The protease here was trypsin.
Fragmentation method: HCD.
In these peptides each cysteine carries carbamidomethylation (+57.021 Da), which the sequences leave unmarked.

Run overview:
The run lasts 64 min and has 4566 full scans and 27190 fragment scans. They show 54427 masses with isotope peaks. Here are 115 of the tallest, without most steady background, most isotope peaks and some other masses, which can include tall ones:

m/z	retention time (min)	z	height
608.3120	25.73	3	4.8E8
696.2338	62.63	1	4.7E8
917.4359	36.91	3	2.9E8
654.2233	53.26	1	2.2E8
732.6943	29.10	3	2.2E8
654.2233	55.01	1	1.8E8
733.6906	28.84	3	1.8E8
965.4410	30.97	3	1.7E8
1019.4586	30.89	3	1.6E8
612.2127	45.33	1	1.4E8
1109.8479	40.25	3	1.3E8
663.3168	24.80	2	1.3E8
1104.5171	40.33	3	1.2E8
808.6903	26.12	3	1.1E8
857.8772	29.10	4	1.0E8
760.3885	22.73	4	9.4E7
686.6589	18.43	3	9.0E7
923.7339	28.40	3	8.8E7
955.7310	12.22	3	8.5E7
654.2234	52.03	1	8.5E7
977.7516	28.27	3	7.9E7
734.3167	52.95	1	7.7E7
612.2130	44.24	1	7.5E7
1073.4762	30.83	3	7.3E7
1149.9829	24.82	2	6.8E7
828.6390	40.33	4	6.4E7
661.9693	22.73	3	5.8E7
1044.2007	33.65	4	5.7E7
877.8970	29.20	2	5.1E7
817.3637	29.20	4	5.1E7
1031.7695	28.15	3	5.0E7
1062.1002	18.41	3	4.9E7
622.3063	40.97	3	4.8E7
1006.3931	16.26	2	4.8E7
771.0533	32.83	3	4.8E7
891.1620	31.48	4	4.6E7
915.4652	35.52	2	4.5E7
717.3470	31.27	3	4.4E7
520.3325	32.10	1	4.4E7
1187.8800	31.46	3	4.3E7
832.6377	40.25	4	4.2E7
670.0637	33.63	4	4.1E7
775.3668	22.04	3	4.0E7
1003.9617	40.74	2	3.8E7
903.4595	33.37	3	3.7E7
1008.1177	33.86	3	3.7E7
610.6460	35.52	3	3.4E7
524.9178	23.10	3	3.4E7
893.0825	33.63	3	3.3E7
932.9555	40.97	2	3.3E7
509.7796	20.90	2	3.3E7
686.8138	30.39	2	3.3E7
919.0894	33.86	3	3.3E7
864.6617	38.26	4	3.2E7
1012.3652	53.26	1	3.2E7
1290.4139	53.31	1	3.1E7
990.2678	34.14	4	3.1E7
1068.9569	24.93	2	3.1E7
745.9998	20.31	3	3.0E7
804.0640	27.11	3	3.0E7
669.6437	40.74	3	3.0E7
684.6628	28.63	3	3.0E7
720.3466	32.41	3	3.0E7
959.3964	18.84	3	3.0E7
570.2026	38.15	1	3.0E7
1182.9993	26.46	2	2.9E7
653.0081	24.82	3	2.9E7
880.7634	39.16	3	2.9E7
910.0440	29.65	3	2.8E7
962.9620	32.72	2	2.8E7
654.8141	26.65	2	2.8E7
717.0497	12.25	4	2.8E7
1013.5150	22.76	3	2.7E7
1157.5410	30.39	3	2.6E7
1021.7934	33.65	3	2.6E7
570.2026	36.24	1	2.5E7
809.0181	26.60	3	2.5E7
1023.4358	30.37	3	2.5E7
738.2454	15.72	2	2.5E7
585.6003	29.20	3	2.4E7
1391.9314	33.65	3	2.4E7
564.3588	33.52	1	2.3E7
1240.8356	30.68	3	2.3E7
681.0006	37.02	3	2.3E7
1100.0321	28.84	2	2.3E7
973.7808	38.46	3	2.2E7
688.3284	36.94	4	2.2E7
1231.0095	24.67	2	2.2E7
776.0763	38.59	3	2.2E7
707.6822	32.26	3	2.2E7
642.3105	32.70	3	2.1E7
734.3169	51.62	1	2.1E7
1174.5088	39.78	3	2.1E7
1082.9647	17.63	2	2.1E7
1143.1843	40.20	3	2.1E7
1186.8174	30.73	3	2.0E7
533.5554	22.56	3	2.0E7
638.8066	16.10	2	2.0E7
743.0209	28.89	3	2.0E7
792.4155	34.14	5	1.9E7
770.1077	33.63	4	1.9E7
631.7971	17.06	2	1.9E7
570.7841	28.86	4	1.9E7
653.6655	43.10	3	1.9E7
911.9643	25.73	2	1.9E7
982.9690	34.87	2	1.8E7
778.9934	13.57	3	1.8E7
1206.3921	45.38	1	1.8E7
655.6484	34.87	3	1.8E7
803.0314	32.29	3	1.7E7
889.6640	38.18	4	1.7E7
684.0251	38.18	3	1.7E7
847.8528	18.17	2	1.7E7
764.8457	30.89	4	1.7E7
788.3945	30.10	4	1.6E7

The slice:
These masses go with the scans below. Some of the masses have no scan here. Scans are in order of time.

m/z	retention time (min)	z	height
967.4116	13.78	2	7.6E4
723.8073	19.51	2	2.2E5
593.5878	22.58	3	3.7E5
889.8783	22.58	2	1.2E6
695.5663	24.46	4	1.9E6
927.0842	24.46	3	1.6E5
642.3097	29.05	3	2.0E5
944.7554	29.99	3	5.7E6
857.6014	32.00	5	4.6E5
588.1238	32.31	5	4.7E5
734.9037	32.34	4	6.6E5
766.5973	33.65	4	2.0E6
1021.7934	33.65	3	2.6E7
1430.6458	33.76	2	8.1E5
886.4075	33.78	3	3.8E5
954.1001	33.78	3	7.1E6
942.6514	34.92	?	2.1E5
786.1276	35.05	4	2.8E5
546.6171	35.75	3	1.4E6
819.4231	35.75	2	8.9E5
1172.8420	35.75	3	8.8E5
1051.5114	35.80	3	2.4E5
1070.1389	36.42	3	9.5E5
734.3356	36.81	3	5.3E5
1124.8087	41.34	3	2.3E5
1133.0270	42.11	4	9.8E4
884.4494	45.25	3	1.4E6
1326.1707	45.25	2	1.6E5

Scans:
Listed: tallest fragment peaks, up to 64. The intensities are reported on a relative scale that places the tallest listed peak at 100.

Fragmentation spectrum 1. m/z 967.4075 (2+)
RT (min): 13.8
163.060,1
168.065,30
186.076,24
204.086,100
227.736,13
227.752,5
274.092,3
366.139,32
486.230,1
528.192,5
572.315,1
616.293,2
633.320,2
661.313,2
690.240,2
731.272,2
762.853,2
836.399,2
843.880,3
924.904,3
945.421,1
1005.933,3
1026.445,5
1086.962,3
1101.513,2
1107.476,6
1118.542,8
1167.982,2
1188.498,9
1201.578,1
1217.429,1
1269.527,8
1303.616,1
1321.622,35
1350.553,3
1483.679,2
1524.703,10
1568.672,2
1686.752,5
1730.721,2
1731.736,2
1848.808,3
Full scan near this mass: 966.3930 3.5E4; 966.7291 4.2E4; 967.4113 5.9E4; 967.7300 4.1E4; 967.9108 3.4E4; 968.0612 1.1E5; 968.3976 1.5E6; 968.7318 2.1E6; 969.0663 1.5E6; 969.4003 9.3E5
Fragment annotation: no assignments
Suggested sequence: no peptide assigned

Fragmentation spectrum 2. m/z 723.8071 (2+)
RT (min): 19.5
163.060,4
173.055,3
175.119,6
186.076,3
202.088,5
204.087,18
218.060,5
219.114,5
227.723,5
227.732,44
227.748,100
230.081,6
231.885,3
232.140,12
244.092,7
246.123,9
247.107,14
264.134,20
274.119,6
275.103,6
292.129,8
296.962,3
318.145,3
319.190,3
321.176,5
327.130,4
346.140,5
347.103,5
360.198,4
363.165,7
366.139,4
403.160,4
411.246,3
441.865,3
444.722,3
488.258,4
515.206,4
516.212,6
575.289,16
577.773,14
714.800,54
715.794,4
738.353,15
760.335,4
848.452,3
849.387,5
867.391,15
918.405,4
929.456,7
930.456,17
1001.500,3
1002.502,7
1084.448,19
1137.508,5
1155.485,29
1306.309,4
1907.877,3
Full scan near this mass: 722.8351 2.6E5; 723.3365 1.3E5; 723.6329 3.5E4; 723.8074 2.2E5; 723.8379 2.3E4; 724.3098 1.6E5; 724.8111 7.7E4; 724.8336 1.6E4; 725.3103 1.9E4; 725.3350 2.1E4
Fragment annotation:
ion	m/z
y(1)	175.119
y(2)	232.140
a(2)	264.134
b(2)-H2O	274.119
b(2)-NH3	275.103
b(2)	292.129
b(3)-NH3	346.140
internal GCE	347.103
y(3)	360.198
b(3)	363.165
b(4)-NH3	403.160
y(4)	488.258
y(5)	575.289
p-H2O²⁺	714.800
y(6)	738.353
y(7)-H2O	849.387
y(7)	867.391
y(9)	1084.448
y(10)	1155.485
Suggested sequence: QYAGCEYSQQGR [99%]

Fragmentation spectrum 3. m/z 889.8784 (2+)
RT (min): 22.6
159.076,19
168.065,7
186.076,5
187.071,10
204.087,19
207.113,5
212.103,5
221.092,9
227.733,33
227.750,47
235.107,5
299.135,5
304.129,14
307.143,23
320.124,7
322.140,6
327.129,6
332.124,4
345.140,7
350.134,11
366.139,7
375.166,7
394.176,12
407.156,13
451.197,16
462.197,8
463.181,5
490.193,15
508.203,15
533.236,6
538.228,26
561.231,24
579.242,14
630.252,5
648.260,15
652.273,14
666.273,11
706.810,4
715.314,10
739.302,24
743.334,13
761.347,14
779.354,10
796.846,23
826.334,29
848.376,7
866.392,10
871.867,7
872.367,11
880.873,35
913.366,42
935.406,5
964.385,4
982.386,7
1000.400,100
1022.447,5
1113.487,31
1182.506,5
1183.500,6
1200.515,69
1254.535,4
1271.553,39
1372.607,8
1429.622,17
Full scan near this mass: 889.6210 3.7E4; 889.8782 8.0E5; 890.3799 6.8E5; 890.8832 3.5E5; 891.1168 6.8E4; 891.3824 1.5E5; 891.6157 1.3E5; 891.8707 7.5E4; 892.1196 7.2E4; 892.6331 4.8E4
Fragment annotation:
ion	m/z
a(2)	159.076
b(2)	187.071
internal AY-CO	207.113
internal YG	221.092
internal AY	235.107
y(2)	307.143
a(3)	322.140
b(3)-H2O	332.124
b(3)	350.134
y(3)	394.176
b(4)	407.156
y(4)	451.197
b(5)-H2O	490.193
b(5)	508.203
y(5)	538.228
b(6)-H2O	561.231
b(6)	579.242
b(7)-H2O	648.260
y(6)	652.273
b(7)	666.273
y(15)²⁺	715.314
y(7)	739.302
b(8)-H2O	761.347
b(8)	779.354
y(16)²⁺	796.846
y(8)	826.334
b(9)-H2O	848.376
b(9)	866.392
p-H2O²⁺	880.873
y(9)	913.366
b(10)-H2O	935.406
y(10)-H2O	982.386
y(10)	1000.400
b(11)-H2O	1022.447
y(11)	1113.487
y(12)-H2O	1182.506
y(12)-H2O 13C	1183.500
y(12)	1200.515
y(13)-NH3	1254.535
y(13)	1271.553
y(14)	1372.607
y(15)	1429.622
Suggested sequence: DAYGTASLSSSSNSGSCK [99%]

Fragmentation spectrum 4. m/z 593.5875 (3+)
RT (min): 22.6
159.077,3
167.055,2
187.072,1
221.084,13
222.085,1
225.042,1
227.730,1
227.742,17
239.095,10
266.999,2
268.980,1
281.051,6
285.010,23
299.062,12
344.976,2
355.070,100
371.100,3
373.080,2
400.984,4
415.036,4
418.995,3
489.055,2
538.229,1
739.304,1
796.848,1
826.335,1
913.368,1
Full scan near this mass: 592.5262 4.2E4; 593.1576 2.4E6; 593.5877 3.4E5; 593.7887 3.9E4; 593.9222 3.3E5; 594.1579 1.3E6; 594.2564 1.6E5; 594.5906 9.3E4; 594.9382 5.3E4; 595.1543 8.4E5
The same neutral mass as scan 3, in a different charge state and at about the same time. The peaks in common include scan 3's b(2), y(5), y(7), y(8), y(9) and y(16)²⁺.
Fragment annotation:
ion	m/z
a(2)	159.077
b(2)	187.072
y(5)	538.229
y(7)	739.304
y(16)²⁺	796.848
y(8)	826.335
y(9)	913.368
Suggested sequence: DAYGTASLSSSSNSGSCK [90%]

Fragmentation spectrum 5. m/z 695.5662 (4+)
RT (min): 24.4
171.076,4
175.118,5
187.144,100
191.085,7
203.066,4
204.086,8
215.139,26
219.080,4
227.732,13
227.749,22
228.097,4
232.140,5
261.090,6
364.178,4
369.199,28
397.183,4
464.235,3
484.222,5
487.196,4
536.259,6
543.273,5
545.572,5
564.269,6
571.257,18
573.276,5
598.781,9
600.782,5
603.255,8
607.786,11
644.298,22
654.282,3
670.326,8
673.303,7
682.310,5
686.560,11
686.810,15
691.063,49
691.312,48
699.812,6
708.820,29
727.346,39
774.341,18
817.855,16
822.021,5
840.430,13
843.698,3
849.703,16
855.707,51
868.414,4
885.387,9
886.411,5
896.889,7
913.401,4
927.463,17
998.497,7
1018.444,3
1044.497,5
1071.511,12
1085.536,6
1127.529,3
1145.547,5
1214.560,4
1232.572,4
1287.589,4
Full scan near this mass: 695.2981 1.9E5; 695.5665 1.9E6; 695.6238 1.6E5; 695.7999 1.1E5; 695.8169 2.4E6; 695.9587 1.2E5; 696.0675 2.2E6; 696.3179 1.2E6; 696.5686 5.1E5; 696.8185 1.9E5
Fragment annotation:
ion	m/z
y(1)	175.118
a(2)	187.144
internal SM-CO	191.085
internal SD	203.066
b(2)	215.139
internal SM	219.080
y(2)	232.140
internal ME	261.090
y(7)²⁺	364.178
y(3)	369.199
internal TSAH	397.183
y(9)²⁺	464.235
y(4)	484.222
y(11)²⁺	543.273
y(16)³⁺	545.572
b(12)-H2O²⁺	564.269
y(5)	571.257
b(12)²⁺	573.276
y(12)²⁺	600.782
b(13)-H2O²⁺	607.786
y(13)²⁺	644.298
y(6)	670.326
b(14)-H2O²⁺	673.303
b(14)²⁺	682.310
p-H2O⁴⁺	691.063
p-NH3⁴⁺	691.312
y(14)-H2O²⁺	699.812
y(14)²⁺	708.820
y(7)	727.346
y(15)²⁺	774.341
y(16)²⁺	817.855
y(25)³⁺	822.021
y(8)	840.430
y(26)³⁺	855.707
b(9)-H2O	868.414
y(18)²⁺	896.889
y(9)	927.463
y(10)	998.497
b(11)	1044.497
y(11)	1085.536
b(12)-H2O	1127.529
b(12)	1145.547
b(13)-H2O	1214.560
b(13)	1232.572
y(13)	1287.589
Suggested sequence: TITSAHSTSTGTSMESDSASLGVSDHGR [99%]

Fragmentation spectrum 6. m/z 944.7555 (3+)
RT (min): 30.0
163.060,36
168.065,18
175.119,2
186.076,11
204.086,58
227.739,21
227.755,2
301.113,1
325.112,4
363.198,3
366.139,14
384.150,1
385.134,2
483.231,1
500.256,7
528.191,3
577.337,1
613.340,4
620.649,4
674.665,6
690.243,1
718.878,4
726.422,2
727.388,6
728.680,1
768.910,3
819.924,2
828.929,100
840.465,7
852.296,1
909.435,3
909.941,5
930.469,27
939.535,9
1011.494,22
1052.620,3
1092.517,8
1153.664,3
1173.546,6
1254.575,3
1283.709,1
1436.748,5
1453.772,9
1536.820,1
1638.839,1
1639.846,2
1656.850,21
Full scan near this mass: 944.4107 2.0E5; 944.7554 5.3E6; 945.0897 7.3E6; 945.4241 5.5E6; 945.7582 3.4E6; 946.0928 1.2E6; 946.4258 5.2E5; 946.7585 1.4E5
Fragment annotation:
ion	m/z
ox HexNAc-2H2O	168.065
y(1)	175.119
ox HexNAc-H2O	186.076
ox HexNAc	204.086
b(3)	301.113
y(3)	363.198
ox HexHexNAc	366.139
b(4)-H2O	384.150
b(4)-NH3	385.134
y(4)-NH3	483.231
y(4)	500.256
ox Hex2HexNAc	528.191
y(10)²⁺	577.337
y(5)	613.340
Y2³⁺	620.649
Y3³⁺	674.665
y(6)	726.422
Y0²⁺	727.388
Y4³⁺	728.680
Y1²⁺	828.929
y(7)	840.465
Y2²⁺	930.469
y(8)	939.535
Y3²⁺	1011.494
y(9)	1052.620
Y4²⁺	1092.517
y(10)	1153.664
Y5²⁺	1173.546
Y0	1453.772
Y1	1656.850
Suggested sequence: GN[Glycan:HexNAc2Hex6]ETIVNLIHSTR [90%]

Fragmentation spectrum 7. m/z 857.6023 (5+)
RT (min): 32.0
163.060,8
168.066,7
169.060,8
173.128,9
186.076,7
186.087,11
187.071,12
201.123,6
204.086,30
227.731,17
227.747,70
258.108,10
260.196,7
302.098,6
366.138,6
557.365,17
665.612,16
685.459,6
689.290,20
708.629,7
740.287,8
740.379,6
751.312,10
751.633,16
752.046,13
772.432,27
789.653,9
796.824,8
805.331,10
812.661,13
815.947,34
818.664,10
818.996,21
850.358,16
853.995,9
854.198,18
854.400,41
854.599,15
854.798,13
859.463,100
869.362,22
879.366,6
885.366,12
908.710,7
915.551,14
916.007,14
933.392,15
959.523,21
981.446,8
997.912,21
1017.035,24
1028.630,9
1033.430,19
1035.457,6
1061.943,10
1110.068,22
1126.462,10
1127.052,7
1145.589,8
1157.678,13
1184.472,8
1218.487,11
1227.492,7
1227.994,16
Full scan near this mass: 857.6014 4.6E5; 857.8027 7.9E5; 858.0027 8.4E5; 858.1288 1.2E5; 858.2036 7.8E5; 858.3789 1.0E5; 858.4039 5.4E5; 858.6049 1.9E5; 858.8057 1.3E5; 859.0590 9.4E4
Fragment annotation:
ion	m/z
b(2)-NH3	169.060
internal SL-CO	173.128
b(2)	186.087
internal GE	187.071
internal SL	201.123
internal QE	258.108
y(2)	260.196
internal GED	302.098
y(5)	557.365
b(17)³⁺	665.612
y(6)	685.459
b(18)³⁺	689.290
y(21)³⁺	740.379
b(20)³⁺	751.312
y(14)²⁺	772.432
b(21)³⁺	789.653
b(14)-NH3²⁺	796.824
b(14)²⁺	805.331
y(15)²⁺	815.947
b(22)³⁺	818.664
b(22)³⁺ 13C	818.996
p-H2O⁵⁺	853.995
p-NH3⁵⁺	854.198
p-NH3⁵⁺ 13C	854.400
p-NH3⁵⁺ 13C2	854.599
p-NH3⁵⁺ 13C3	854.798
y(16)²⁺	859.463
b(15)²⁺	869.362
b(24)³⁺	885.366
y(8)	915.551
y(17)²⁺	916.007
b(16)²⁺	933.392
y(18)²⁺	959.523
b(17)²⁺	997.912
y(19)²⁺	1017.035
y(9)	1028.630
b(18)²⁺	1033.430
b(19)²⁺	1061.943
y(21)²⁺	1110.068
b(20)²⁺	1126.462
y(22)²⁺	1145.589
y(10)	1157.678
b(22)-H2O²⁺	1218.487
b(22)²⁺	1227.492
b(22)²⁺ 13C	1227.994
Suggested sequence: GQDNQDSFHHENSLQQEAGEDSLSSGETVELTEKPTVLK [99%]

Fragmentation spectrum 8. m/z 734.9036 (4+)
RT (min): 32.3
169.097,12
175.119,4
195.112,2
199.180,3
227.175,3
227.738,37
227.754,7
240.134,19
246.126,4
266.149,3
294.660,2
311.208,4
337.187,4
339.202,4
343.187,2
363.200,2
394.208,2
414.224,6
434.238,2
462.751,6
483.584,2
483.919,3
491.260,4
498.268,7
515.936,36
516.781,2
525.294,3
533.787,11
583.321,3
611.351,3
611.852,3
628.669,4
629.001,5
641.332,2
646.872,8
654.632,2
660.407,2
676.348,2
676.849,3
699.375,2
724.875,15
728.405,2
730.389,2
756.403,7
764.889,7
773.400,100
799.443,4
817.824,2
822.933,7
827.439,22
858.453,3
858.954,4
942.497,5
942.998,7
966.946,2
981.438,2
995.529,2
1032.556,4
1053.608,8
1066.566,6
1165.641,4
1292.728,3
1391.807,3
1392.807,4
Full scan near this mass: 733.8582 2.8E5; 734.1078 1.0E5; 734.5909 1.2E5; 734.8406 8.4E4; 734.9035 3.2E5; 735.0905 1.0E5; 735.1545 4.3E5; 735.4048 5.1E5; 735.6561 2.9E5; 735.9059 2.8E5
Fragment annotation:
ion	m/z
internal PA	169.097
y(1)	175.119
internal PP	195.112
a(2)	199.180
b(2)	227.175
internal PAA	240.134
internal PPA	266.149
internal PPAA	337.187
internal PAAV	339.202
internal PPPA	363.200
internal PPAAG	394.208
internal PPPAA	434.238
y(14)³⁺	483.584
y(14)³⁺ 13C	483.919
internal PPPAAG	491.260
y(15)³⁺	515.936
y(10)-NH3²⁺	516.781
y(10)²⁺	525.294
y(19)³⁺	628.669
y(19)³⁺ 13C	629.001
b(7)	660.407
y(13)²⁺	676.348
y(13)²⁺ 13C	676.849
y(7)	699.375
y(14)²⁺	724.875
y(15)-NH3²⁺	764.889
y(15)²⁺	773.400
y(16)²⁺	822.933
y(17)²⁺	858.453
y(17)²⁺ 13C	858.954
y(19)²⁺	942.497
y(19)²⁺ 13C	942.998
y(10)-NH3	1032.556
b(12)	1053.608
b(15)	1292.728
b(16)	1391.807
b(16) 13C	1392.807
Suggested sequence: LLPPPAAGPPAAPAAVPPAACPPRPTAPASR [90%]

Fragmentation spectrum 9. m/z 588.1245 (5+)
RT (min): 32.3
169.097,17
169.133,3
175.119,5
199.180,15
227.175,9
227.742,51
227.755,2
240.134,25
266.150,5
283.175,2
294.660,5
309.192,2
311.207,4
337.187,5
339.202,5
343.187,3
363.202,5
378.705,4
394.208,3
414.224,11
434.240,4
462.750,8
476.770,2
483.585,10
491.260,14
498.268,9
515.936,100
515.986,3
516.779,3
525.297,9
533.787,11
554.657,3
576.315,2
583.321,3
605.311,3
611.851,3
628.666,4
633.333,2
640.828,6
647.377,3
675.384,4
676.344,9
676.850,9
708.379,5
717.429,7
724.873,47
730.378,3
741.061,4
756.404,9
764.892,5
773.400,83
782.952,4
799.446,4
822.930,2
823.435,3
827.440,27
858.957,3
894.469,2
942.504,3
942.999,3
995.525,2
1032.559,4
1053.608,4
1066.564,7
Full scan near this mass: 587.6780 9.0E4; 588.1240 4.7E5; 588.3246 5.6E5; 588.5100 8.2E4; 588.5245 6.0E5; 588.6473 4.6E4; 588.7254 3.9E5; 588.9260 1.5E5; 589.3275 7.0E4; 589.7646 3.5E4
The same neutral mass as scan 8, at another charge and at about the same time. Shared peaks include that scan's y(13)²⁺, y(14)²⁺, y(14)³⁺, y(15)²⁺, y(15)³⁺, y(16)²⁺, y(19)²⁺ and y(19)³⁺.
Fragment annotation:
ion	m/z
internal PA	169.097
y(1)	175.119
a(2)	199.180
b(2)	227.175
internal PAA	240.134
internal PPA	266.150
internal PPAA	337.187
internal PAAV	339.202
internal PPPA	363.202
internal PPAAG	394.208
internal PPPAA	434.240
y(9)²⁺	476.770
y(14)³⁺	483.585
internal PPPAAG	491.260
y(15)³⁺	515.936
y(10)-NH3²⁺	516.779
y(10)²⁺	525.297
y(11)²⁺	605.311
y(19)³⁺	628.666
y(12)²⁺	640.828
y(13)²⁺	676.344
y(13)²⁺ 13C	676.850
y(22)³⁺	708.379
b(8)	717.429
y(14)²⁺	724.873
y(15)-NH3²⁺	764.892
y(15)²⁺	773.400
y(16)²⁺	822.930
y(16)²⁺ 13C	823.435
y(19)²⁺	942.504
y(19)²⁺ 13C	942.999
y(10)-NH3	1032.559
b(12)	1053.608
Suggested sequence: LLPPPAAGPPAAPAAVPPAACPPRPTAPASR [90%]

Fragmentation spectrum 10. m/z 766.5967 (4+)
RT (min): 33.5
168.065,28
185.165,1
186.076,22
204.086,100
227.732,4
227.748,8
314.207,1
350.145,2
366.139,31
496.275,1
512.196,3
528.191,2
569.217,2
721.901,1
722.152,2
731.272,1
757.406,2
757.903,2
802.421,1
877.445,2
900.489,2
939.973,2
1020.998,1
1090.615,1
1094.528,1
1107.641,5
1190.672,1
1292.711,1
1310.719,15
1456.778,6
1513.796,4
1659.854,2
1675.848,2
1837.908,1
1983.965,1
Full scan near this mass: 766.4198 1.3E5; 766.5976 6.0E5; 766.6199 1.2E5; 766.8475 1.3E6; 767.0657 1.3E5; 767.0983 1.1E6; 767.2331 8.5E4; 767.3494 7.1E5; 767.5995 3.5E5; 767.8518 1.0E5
Fragment annotation:
ion	m/z
ox HexNAc-2H2O	168.065
a(2)	185.165
ox HexNAc-H2O	186.076
ox HexNAc	204.086
b(3)	314.207
ox HexHexNAc	366.139
y(4)	496.275
ox HexHexNAcFuc	512.196
ox Hex2HexNAc	528.191
Y2²⁺	757.406
Y2²⁺ 13C	757.903
Y0	1107.641
Y1	1310.719
Y1+Fuc	1456.778
Y2	1513.796
Y2+Fuc	1659.854
Y3	1675.848
Y4	1837.908
Suggested sequence: VLTLANFTTK, glycosylated (about 1956 Da of glycan, composition uncertain) [90%]

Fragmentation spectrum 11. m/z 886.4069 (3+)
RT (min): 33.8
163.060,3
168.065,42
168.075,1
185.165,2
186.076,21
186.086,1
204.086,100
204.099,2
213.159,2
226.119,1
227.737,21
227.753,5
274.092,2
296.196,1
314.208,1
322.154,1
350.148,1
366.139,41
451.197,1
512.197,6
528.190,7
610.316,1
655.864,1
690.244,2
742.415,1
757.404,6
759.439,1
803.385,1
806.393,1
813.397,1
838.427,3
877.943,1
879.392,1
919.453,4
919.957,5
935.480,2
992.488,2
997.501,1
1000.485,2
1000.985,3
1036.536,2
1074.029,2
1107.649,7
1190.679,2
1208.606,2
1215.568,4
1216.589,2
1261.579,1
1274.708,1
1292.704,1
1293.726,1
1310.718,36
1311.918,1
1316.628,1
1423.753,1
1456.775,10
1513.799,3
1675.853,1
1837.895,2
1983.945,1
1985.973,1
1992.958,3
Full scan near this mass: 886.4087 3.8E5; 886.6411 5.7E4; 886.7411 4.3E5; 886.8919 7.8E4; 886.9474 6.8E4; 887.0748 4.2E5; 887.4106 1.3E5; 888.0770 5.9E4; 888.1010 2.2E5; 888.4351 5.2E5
Fragment annotation:
ion	m/z
ox HexNAc-2H2O	168.065
a(2)	185.165
ox HexNAc-H2O	186.076
internal AN	186.086
ox HexNAc	204.086
b(2)	213.159
b(3)-H2O	296.196
b(3)	314.208
ox HexHexNAc	366.139
ox HexHexNAcFuc	512.197
ox Hex2HexNAc	528.190
y(5)	610.316
Y1²⁺	655.864
b(7)-NH3	742.415
Y2²⁺	757.404
b(7)	759.439
Y3²⁺	838.427
Y4²⁺	919.453
Y4²⁺ 13C	919.957
Y5²⁺	1000.485
Y5²⁺ 13C	1000.985
Y0	1107.649
Y1	1310.718
Y1+Fuc	1456.775
Y2	1513.799
Y3	1675.853
Y4	1837.895
Suggested sequence: VLTLANFTTK, glycosylated (about 1550 Da of glycan, composition uncertain) [90%]

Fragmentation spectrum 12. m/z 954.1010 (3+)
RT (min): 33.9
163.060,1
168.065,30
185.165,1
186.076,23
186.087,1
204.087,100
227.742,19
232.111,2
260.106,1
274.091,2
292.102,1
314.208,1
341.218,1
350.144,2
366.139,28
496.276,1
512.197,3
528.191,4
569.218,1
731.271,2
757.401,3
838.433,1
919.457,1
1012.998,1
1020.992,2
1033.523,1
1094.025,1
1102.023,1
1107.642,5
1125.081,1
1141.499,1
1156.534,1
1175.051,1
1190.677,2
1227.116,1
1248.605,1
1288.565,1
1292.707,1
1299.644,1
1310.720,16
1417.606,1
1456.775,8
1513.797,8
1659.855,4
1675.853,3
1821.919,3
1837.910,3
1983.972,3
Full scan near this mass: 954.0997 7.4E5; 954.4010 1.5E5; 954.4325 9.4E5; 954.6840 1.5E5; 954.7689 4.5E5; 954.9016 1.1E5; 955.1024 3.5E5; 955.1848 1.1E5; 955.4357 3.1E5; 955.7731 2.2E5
Fragment annotation:
ion	m/z
ox HexNAc-2H2O	168.065
a(2)	185.165
ox HexNAc-H2O	186.076
internal AN	186.087
ox HexNAc	204.087
b(3)	314.208
ox HexHexNAc	366.139
y(4)	496.276
ox HexHexNAcFuc	512.197
ox Hex2HexNAc	528.191
Y2²⁺	757.401
Y3²⁺	838.433
Y4²⁺	919.457
Y0	1107.642
Y1	1310.720
Y1+Fuc	1456.775
Y2	1513.797
Y2+Fuc	1659.855
Y3	1675.853
Y4	1837.910
Suggested sequence: VLTLANFTTK carrying about 1753 Da of N-glycan of unsettled composition [90%]

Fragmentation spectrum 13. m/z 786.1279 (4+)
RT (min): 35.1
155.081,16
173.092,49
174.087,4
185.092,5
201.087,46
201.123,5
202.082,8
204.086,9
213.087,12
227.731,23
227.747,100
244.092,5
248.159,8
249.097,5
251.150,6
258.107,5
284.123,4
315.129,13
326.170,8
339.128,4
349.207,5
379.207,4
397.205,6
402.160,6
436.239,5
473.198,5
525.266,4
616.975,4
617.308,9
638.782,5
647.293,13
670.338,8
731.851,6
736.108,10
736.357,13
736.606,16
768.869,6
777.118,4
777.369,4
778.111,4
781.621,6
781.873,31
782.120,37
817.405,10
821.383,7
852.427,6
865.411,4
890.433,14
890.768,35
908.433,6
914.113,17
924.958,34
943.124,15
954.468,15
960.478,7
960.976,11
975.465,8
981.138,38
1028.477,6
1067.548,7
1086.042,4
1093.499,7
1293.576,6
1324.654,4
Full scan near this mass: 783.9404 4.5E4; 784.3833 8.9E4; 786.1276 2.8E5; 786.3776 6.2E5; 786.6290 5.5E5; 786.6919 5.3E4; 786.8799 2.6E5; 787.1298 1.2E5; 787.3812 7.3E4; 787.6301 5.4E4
Fragment annotation:
ion	m/z
a(2)	173.092
internal NS-CO	174.087
internal PD-CO	185.092
b(2)	201.087
internal NS	202.082
internal PD	213.087
internal EN	244.092
y(2)	248.159
internal HL	251.150
internal QE	258.107
internal APD	284.123
b(3)	315.129
internal PDL	326.170
y(3)	349.207
internal QHL	379.207
internal LAPD	397.205
b(4)	402.160
y(4)	436.239
b(5)	473.198
internal PDLAQ	525.266
y(16)³⁺	616.975
y(16)³⁺ 13C	617.308
b(12)-NH3²⁺	638.782
b(12)²⁺	647.293
y(6)	670.338
y(26)⁴⁺	736.108
y(26)⁴⁺ 13C	736.357
y(26)⁴⁺ 13C2	736.606
p-H2O⁴⁺	781.621
p-NH3⁴⁺	781.873
p-NH3⁴⁺ 13C	782.120
y(7)	817.405
y(23)³⁺	890.433
y(23)³⁺ 13C	890.768
y(24)³⁺	914.113
y(16)²⁺	924.958
y(25)³⁺	943.124
y(8)	954.468
y(17)²⁺	960.478
y(17)²⁺ 13C	960.976
y(26)³⁺	981.138
y(9)	1067.548
b(12)	1293.576
y(11)	1324.654
Suggested sequence: AENSADQQQHLAPDLAQEQIHFSFSTTK [99%]

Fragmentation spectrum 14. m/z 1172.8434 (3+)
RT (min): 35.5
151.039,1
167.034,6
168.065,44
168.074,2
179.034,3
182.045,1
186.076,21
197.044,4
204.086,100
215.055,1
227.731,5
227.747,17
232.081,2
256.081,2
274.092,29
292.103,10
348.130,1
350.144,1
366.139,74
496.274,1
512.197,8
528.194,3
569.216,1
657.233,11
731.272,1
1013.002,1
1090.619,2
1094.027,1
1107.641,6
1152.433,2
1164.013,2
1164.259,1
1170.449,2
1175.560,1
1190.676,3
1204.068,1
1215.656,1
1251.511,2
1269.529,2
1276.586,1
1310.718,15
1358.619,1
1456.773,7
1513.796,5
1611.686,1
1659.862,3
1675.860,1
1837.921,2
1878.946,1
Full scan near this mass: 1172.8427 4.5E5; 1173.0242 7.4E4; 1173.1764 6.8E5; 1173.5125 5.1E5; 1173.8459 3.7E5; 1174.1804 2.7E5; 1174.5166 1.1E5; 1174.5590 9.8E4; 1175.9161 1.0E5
Fragment annotation: no assignments
Suggested sequence: no confident match

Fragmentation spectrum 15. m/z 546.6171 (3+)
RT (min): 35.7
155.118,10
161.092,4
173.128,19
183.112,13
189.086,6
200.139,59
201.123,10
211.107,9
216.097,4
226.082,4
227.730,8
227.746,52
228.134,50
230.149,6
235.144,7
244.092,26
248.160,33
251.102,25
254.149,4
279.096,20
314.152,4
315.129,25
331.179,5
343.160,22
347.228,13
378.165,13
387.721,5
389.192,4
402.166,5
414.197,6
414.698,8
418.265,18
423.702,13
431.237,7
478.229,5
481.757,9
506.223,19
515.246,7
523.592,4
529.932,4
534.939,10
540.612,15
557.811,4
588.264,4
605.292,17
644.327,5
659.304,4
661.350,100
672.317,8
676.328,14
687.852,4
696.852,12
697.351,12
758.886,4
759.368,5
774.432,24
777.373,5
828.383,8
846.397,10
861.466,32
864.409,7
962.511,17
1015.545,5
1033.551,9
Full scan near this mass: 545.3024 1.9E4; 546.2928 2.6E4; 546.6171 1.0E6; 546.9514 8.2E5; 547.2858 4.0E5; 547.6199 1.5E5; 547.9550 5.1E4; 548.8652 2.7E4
Fragment annotation:
ion	m/z
internal TS-CO	161.092
internal TS	189.086
a(2)	200.139
y(4)-NH3²⁺	201.123
b(2)-NH3	211.107
internal NE-CO	216.097
internal NE-H2O	226.082
b(2)	228.134
y(2)-H2O	230.149
internal NE	244.092
y(2)	248.160
internal DY-CO	251.102
internal DY	279.096
internal NEA	315.129
y(6)²⁺	331.179
b(3)	343.160
y(3)	347.228
internal DYV	378.165
y(7)²⁺	387.721
internal NEAV	414.197
y(4)	418.265
y(8)²⁺	431.237
a(4)	478.229
y(9)²⁺	481.757
b(4)	506.223
p-H2O³⁺	540.612
y(11)-H2O²⁺	557.811
b(5)-NH3	588.264
b(5)	605.292
y(6)-NH3	644.327
b(6)-NH3	659.304
y(6)	661.350
b(6)	676.328
y(13)-H2O²⁺	696.852
y(13)-NH3²⁺	697.351
b(7)-H2O	759.368
y(7)	774.432
b(7)	777.373
b(8)-H2O	846.397
y(8)	861.466
b(8)	864.409
y(9)	962.511
y(10)-H2O	1015.545
y(10)	1033.551
Suggested sequence: NLDYVATSINEAVTK [99%]

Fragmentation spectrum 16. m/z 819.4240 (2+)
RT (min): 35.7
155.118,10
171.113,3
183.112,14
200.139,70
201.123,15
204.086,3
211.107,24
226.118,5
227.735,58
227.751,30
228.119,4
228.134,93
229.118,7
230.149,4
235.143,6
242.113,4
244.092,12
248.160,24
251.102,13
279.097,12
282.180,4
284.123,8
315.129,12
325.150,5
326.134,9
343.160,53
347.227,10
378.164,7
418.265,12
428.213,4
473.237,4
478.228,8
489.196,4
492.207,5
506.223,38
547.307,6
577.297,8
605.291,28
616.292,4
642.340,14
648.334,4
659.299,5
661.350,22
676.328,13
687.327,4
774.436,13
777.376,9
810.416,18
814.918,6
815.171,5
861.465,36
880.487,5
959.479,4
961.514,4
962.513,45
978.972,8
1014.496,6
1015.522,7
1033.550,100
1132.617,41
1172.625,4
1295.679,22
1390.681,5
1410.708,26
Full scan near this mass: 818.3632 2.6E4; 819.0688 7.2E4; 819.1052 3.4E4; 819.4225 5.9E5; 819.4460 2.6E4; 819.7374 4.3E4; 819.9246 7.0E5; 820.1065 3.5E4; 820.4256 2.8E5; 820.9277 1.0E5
Same neutral mass as scan 15, in a different charge state and at about the same time. The peaks in common include scan 15's y(2), y(3), y(4), y(6), y(7), y(8), y(9) and y(10).
Fragment annotation:
ion	m/z
internal VA	171.113
internal SI-H2O	183.112
a(2)	200.139
internal SI	201.123
b(2)-NH3	211.107
b(2)	228.134
internal LD	229.118
y(2)-H2O	230.149
internal NE	244.092
y(2)	248.160
internal DY-CO	251.102
internal DY	279.097
internal NEA	315.129
b(3)-H2O	325.150
b(3)-NH3	326.134
b(3)	343.160
y(3)	347.227
internal DYV	378.164
y(4)	418.265
internal INEA	428.213
a(4)	478.228
b(4)-NH3	489.196
b(4)	506.223
y(5)	547.307
a(5)	577.297
b(5)	605.291
a(6)	648.334
b(6)-NH3	659.299
y(6)	661.350
b(6)	676.328
y(7)	774.436
b(7)	777.376
p-H2O²⁺	810.416
y(8)	861.465
b(9)-H2O	959.479
y(9)	962.513
y(10)	1033.550
y(11)	1132.617
y(12)	1295.679
b(13)	1390.681
y(13)	1410.708
Suggested sequence: NLDYVATSINEAVTK [99%]

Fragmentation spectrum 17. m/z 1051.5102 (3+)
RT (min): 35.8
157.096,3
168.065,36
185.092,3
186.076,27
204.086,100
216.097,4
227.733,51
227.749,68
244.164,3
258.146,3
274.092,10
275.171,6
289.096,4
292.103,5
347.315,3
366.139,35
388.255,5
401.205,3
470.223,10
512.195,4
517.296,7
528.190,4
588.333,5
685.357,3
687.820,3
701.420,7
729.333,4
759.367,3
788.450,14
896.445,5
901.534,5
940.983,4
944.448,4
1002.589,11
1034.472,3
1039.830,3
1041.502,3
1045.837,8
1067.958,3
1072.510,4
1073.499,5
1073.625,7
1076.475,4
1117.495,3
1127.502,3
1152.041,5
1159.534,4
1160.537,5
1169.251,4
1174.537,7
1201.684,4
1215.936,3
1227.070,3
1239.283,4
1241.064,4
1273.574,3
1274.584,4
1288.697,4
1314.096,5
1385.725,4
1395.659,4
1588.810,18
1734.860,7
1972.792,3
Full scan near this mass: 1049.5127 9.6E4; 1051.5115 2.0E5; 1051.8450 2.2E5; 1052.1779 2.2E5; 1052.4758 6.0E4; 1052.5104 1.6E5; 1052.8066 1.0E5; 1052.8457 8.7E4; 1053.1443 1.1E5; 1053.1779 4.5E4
Fragment annotation:
ion	m/z
y(2)-NH3	258.146
y(2)	275.171
y(3)	388.255
y(4)	517.296
y(5)	588.333
y(6)	701.420
b(7)	759.367
y(7)	788.450
y(8)	901.534
b(9)	944.448
y(9)	1002.589
p-NH3³⁺	1045.837
b(10)	1072.510
y(10)	1073.625
b(11)	1159.534
b(11) 13C	1160.537
y(11)	1201.684
b(12)	1273.574
b(12) 13C	1274.584
y(12)	1288.697
Suggested sequence: LPSSSTWGQQSNTTTCQSQATLSLAEIQK [99%]

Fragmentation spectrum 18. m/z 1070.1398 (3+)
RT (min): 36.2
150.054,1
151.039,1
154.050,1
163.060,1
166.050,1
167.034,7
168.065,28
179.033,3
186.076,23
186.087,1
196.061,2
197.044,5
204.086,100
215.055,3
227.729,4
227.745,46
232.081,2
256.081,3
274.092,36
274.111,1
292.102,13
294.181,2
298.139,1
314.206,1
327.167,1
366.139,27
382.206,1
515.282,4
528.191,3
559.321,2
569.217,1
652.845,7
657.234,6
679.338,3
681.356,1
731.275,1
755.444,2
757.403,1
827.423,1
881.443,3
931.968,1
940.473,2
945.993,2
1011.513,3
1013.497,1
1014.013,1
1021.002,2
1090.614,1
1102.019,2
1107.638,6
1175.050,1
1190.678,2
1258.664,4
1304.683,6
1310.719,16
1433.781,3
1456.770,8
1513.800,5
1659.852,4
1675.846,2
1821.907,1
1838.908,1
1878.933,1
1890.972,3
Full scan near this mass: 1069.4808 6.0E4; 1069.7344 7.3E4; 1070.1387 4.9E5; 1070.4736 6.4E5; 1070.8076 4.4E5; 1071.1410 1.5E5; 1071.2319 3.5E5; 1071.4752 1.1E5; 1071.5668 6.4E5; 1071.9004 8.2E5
Fragment annotation:
ion	m/z
ox HexNAc-2H2O	168.065
ox HexNAc-H2O	186.076
internal AN	186.087
ox HexNAc	204.086
ox NeuAc-H2O	274.092
ox NeuAc	292.102
b(3)	314.206
ox HexHexNAc	366.139
ox Hex2HexNAc	528.191
ox HexHexNAcNeuAc	657.234
y(6)	681.356
Y2²⁺	757.403
Y0	1107.638
Y1	1310.719
Y1+Fuc	1456.770
Y2	1513.800
Y2+Fuc	1659.852
Y3	1675.846
Suggested sequence: VLTLAN[Glycan:HexNAc5Hex4Fuc1NeuAc1]FTTK [90%]

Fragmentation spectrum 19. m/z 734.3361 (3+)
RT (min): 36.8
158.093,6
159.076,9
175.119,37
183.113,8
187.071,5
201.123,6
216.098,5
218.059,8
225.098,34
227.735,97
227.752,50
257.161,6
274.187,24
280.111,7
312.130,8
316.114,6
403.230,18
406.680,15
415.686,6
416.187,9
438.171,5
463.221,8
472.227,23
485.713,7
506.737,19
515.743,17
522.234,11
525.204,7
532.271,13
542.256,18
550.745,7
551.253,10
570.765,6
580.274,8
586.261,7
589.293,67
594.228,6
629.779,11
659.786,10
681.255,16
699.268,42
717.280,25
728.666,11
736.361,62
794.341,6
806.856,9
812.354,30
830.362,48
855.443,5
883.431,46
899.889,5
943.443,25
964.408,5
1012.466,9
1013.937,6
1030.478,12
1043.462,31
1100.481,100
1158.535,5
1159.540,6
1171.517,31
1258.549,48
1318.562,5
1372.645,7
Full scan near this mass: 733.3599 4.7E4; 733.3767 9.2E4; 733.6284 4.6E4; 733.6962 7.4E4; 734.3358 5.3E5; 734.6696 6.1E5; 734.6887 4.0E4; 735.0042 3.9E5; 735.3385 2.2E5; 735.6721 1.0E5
Fragment annotation:
ion	m/z
y(1)-NH3	158.093
internal SA	159.076
y(1)	175.119
internal SL-H2O	183.113
internal GE	187.071
internal SL	201.123
internal SAG	216.098
internal GC	218.059
b(2)	225.098
y(2)-NH3	257.161
y(2)	274.187
b(3)	312.130
internal GEE	316.114
y(3)	403.230
b(9)-H2O²⁺	406.680
b(9)²⁺	415.686
b(5)-H2O	438.171
b(10)-H2O²⁺	463.221
b(10)²⁺	472.227
b(11)-H2O²⁺	506.737
b(11)²⁺	515.743
y(8)²⁺	522.234
b(6)-H2O	525.204
y(4)	532.271
b(12)-H2O²⁺	542.256
y(9)²⁺	550.745
b(13)-H2O²⁺	570.765
y(10)²⁺	586.261
y(5)	589.293
y(11)²⁺	629.779
b(14)²⁺	659.786
b(8)-H2O	699.268
b(8)	717.280
p-NH3³⁺	728.666
y(6)	736.361
b(16)²⁺	806.856
b(9)-H2O	812.354
b(9)	830.362
y(7)	883.431
b(18)²⁺	899.889
b(10)	943.443
b(19)²⁺	964.408
b(11)-H2O	1012.466
b(20)²⁺	1013.937
b(11)	1030.478
y(8)	1043.462
y(9)	1100.481
b(13)	1158.535
b(13) 13C	1159.540
y(10)	1171.517
y(11)	1258.549
b(14)	1318.562
Suggested sequence: SHSGSSSSLLSAGCFFGEEVR [99%]

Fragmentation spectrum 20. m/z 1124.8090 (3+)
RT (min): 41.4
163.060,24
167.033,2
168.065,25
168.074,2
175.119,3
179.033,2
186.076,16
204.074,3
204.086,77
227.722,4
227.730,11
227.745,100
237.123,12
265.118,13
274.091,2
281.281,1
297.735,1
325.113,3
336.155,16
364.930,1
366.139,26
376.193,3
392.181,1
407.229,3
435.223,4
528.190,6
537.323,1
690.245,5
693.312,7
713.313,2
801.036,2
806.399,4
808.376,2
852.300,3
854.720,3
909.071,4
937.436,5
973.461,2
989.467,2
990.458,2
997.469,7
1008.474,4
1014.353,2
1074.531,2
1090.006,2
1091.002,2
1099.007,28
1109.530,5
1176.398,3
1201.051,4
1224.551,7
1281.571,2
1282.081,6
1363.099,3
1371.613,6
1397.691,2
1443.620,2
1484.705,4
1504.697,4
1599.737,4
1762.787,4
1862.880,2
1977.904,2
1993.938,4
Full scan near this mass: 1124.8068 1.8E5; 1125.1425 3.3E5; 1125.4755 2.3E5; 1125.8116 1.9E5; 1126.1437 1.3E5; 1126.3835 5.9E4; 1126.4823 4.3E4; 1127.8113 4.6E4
Fragment annotation:
ion	m/z
ox HexNAc-2H2O	168.065
y(1)	175.119
ox HexNAc-H2O	186.076
ox HexNAc	204.086
a(2)	237.123
b(2)	265.118
b(3)	336.155
ox HexHexNAc	366.139
y(3)	376.193
internal YDL	392.181
a(4)	407.229
b(4)	435.223
ox Hex2HexNAc	528.190
b(6)	713.313
Y3³⁺	854.720
b(8)	973.461
Y0²⁺	997.469
Y1²⁺	1099.007
Y3²⁺	1281.571
Y5²⁺	1443.620
b(13)	1504.697
Y0	1993.938
Suggested sequence: TYAVYDLFDTAMIN[Glycan:HexNAc2Hex6]NSR [90%]

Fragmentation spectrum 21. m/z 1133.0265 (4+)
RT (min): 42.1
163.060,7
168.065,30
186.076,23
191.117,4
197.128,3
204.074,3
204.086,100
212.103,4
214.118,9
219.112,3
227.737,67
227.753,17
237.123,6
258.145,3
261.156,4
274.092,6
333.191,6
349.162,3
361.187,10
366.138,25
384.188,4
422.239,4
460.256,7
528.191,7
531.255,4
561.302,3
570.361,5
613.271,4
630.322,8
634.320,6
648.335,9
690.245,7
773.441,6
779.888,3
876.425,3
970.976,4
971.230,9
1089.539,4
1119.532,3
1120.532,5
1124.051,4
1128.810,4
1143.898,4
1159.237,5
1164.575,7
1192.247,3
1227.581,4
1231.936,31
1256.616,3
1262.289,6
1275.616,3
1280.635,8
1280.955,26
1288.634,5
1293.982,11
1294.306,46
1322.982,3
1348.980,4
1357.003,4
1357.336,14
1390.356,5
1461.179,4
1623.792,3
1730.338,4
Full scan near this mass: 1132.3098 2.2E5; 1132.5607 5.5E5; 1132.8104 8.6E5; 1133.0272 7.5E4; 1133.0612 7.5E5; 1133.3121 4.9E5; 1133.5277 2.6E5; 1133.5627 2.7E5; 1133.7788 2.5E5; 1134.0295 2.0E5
Fragment annotation: no assignments
Suggested sequence: not identified

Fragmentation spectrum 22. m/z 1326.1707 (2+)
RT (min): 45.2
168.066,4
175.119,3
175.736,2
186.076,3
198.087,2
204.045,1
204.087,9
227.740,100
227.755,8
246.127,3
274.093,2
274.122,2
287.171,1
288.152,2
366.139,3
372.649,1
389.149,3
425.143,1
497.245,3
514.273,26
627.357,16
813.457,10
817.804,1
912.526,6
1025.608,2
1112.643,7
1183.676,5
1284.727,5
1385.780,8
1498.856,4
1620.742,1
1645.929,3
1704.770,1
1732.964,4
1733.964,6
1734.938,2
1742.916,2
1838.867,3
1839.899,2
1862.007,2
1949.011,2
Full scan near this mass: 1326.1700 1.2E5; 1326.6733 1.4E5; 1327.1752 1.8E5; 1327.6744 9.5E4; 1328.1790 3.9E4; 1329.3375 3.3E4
Fragment annotation:
ion	m/z
y(1)	175.119
b(3)-H2O	198.087
internal CI-CO	246.127
internal CI	274.122
internal CID	389.149
y(4)-NH3	497.245
y(4)	514.273
y(5)	627.357
y(7)	813.457
y(8)	912.526
y(9)	1025.608
y(10)	1112.643
y(11)	1183.676
y(12)	1284.727
y(13)	1385.780
y(14)	1498.856
y(15)	1645.929
y(16)	1732.964
y(16) 13C	1733.964
y(17)	1862.007
Suggested sequence: ASGVCIDSESFLTTASIVSVLPQNR [99%]

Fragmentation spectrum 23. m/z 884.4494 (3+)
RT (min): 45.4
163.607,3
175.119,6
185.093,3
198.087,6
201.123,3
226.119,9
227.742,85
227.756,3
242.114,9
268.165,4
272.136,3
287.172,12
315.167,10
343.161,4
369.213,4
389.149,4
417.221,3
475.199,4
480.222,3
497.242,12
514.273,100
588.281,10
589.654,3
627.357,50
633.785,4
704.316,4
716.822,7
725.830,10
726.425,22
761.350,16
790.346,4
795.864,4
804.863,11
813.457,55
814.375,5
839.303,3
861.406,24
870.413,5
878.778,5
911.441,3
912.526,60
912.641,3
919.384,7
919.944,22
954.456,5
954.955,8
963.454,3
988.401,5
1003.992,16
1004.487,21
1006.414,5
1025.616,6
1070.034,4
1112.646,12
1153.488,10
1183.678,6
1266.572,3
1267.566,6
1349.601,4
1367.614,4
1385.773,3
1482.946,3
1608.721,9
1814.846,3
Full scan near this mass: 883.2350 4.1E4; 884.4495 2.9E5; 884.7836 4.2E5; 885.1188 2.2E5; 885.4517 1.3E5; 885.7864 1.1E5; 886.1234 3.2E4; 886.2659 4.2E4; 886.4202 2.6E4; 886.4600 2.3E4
Same neutral mass as scan 22, at another charge and at about the same time. Shared peaks include scan 22's y(4), y(5), y(7), y(8), y(9), y(10), y(11) and y(13).
Fragment annotation:
ion	m/z
y(1)	175.119
b(3)-H2O	198.087
internal SI	201.123
internal PQ	226.119
y(2)-NH3	272.136
a(4)	287.172
b(4)	315.167
internal CID	389.149
y(3)	417.221
b(5)	475.199
y(4)-NH3	497.242
y(4)	514.273
b(6)	588.281
y(5)	627.357
y(6)	726.425
b(8)	790.346
y(7)	813.457
p-NH3³⁺	878.778
y(8)	912.526
b(9)	919.384
b(10)-H2O	988.401
b(10)	1006.414
y(9)	1025.616
y(10)	1112.646
b(11)	1153.488
y(11)	1183.678
b(12)	1266.572
b(13)-H2O	1349.601
b(13)	1367.614
y(13)	1385.773
b(16)-H2O	1608.721
Suggested sequence: ASGVCIDSESFLTTASIVSVLPQNR [99%]

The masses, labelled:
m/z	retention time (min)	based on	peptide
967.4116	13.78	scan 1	unlabelled
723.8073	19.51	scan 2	QYAGCEYSQQGR
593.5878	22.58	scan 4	DAYGTASLSSSSNSGSCK
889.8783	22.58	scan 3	DAYGTASLSSSSNSGSCK
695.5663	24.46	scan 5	TITSAHSTSTGTSMESDSASLGVSDHGR
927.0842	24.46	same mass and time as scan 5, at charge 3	TITSAHSTSTGTSMESDSASLGVSDHGR
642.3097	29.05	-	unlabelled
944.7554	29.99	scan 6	GN[Glycan:HexNAc2Hex6]ETIVNLIHSTR
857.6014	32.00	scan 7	GQDNQDSFHHENSLQQEAGEDSLSSGETVELTEKPTVLK
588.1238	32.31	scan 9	LLPPPAAGPPAAPAAVPPAACPPRPTAPASR
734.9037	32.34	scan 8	LLPPPAAGPPAAPAAVPPAACPPRPTAPASR
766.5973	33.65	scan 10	VLTLANFTTK, glycosylated (about 1956 Da of glycan, composition uncertain)
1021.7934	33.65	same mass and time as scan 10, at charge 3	VLTLANFTTK, glycosylated (about 1956 Da of glycan, composition uncertain)
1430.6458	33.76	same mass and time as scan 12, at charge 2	VLTLANFTTK carrying about 1753 Da of N-glycan of unsettled composition
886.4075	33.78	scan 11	VLTLANFTTK plus an N-glycan near 1550 Da; its composition is open
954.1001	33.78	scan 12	VLTLANFTTK, glycosylated (about 1753 Da of glycan, composition uncertain)
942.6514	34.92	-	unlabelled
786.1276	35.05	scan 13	AENSADQQQHLAPDLAQEQIHFSFSTTK
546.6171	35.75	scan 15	NLDYVATSINEAVTK
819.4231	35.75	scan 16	NLDYVATSINEAVTK
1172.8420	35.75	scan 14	unlabelled
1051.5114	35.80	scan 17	LPSSSTWGQQSNTTTCQSQATLSLAEIQK
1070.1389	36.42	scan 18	VLTLAN[Glycan:HexNAc5Hex4Fuc1NeuAc1]FTTK
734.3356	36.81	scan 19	SHSGSSSSLLSAGCFFGEEVR
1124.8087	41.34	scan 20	TYAVYDLFDTAMIN[Glycan:HexNAc2Hex6]NSR
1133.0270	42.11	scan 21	unlabelled
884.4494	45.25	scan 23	ASGVCIDSESFLTTASIVSVLPQNR
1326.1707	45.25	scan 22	ASGVCIDSESFLTTASIVSVLPQNR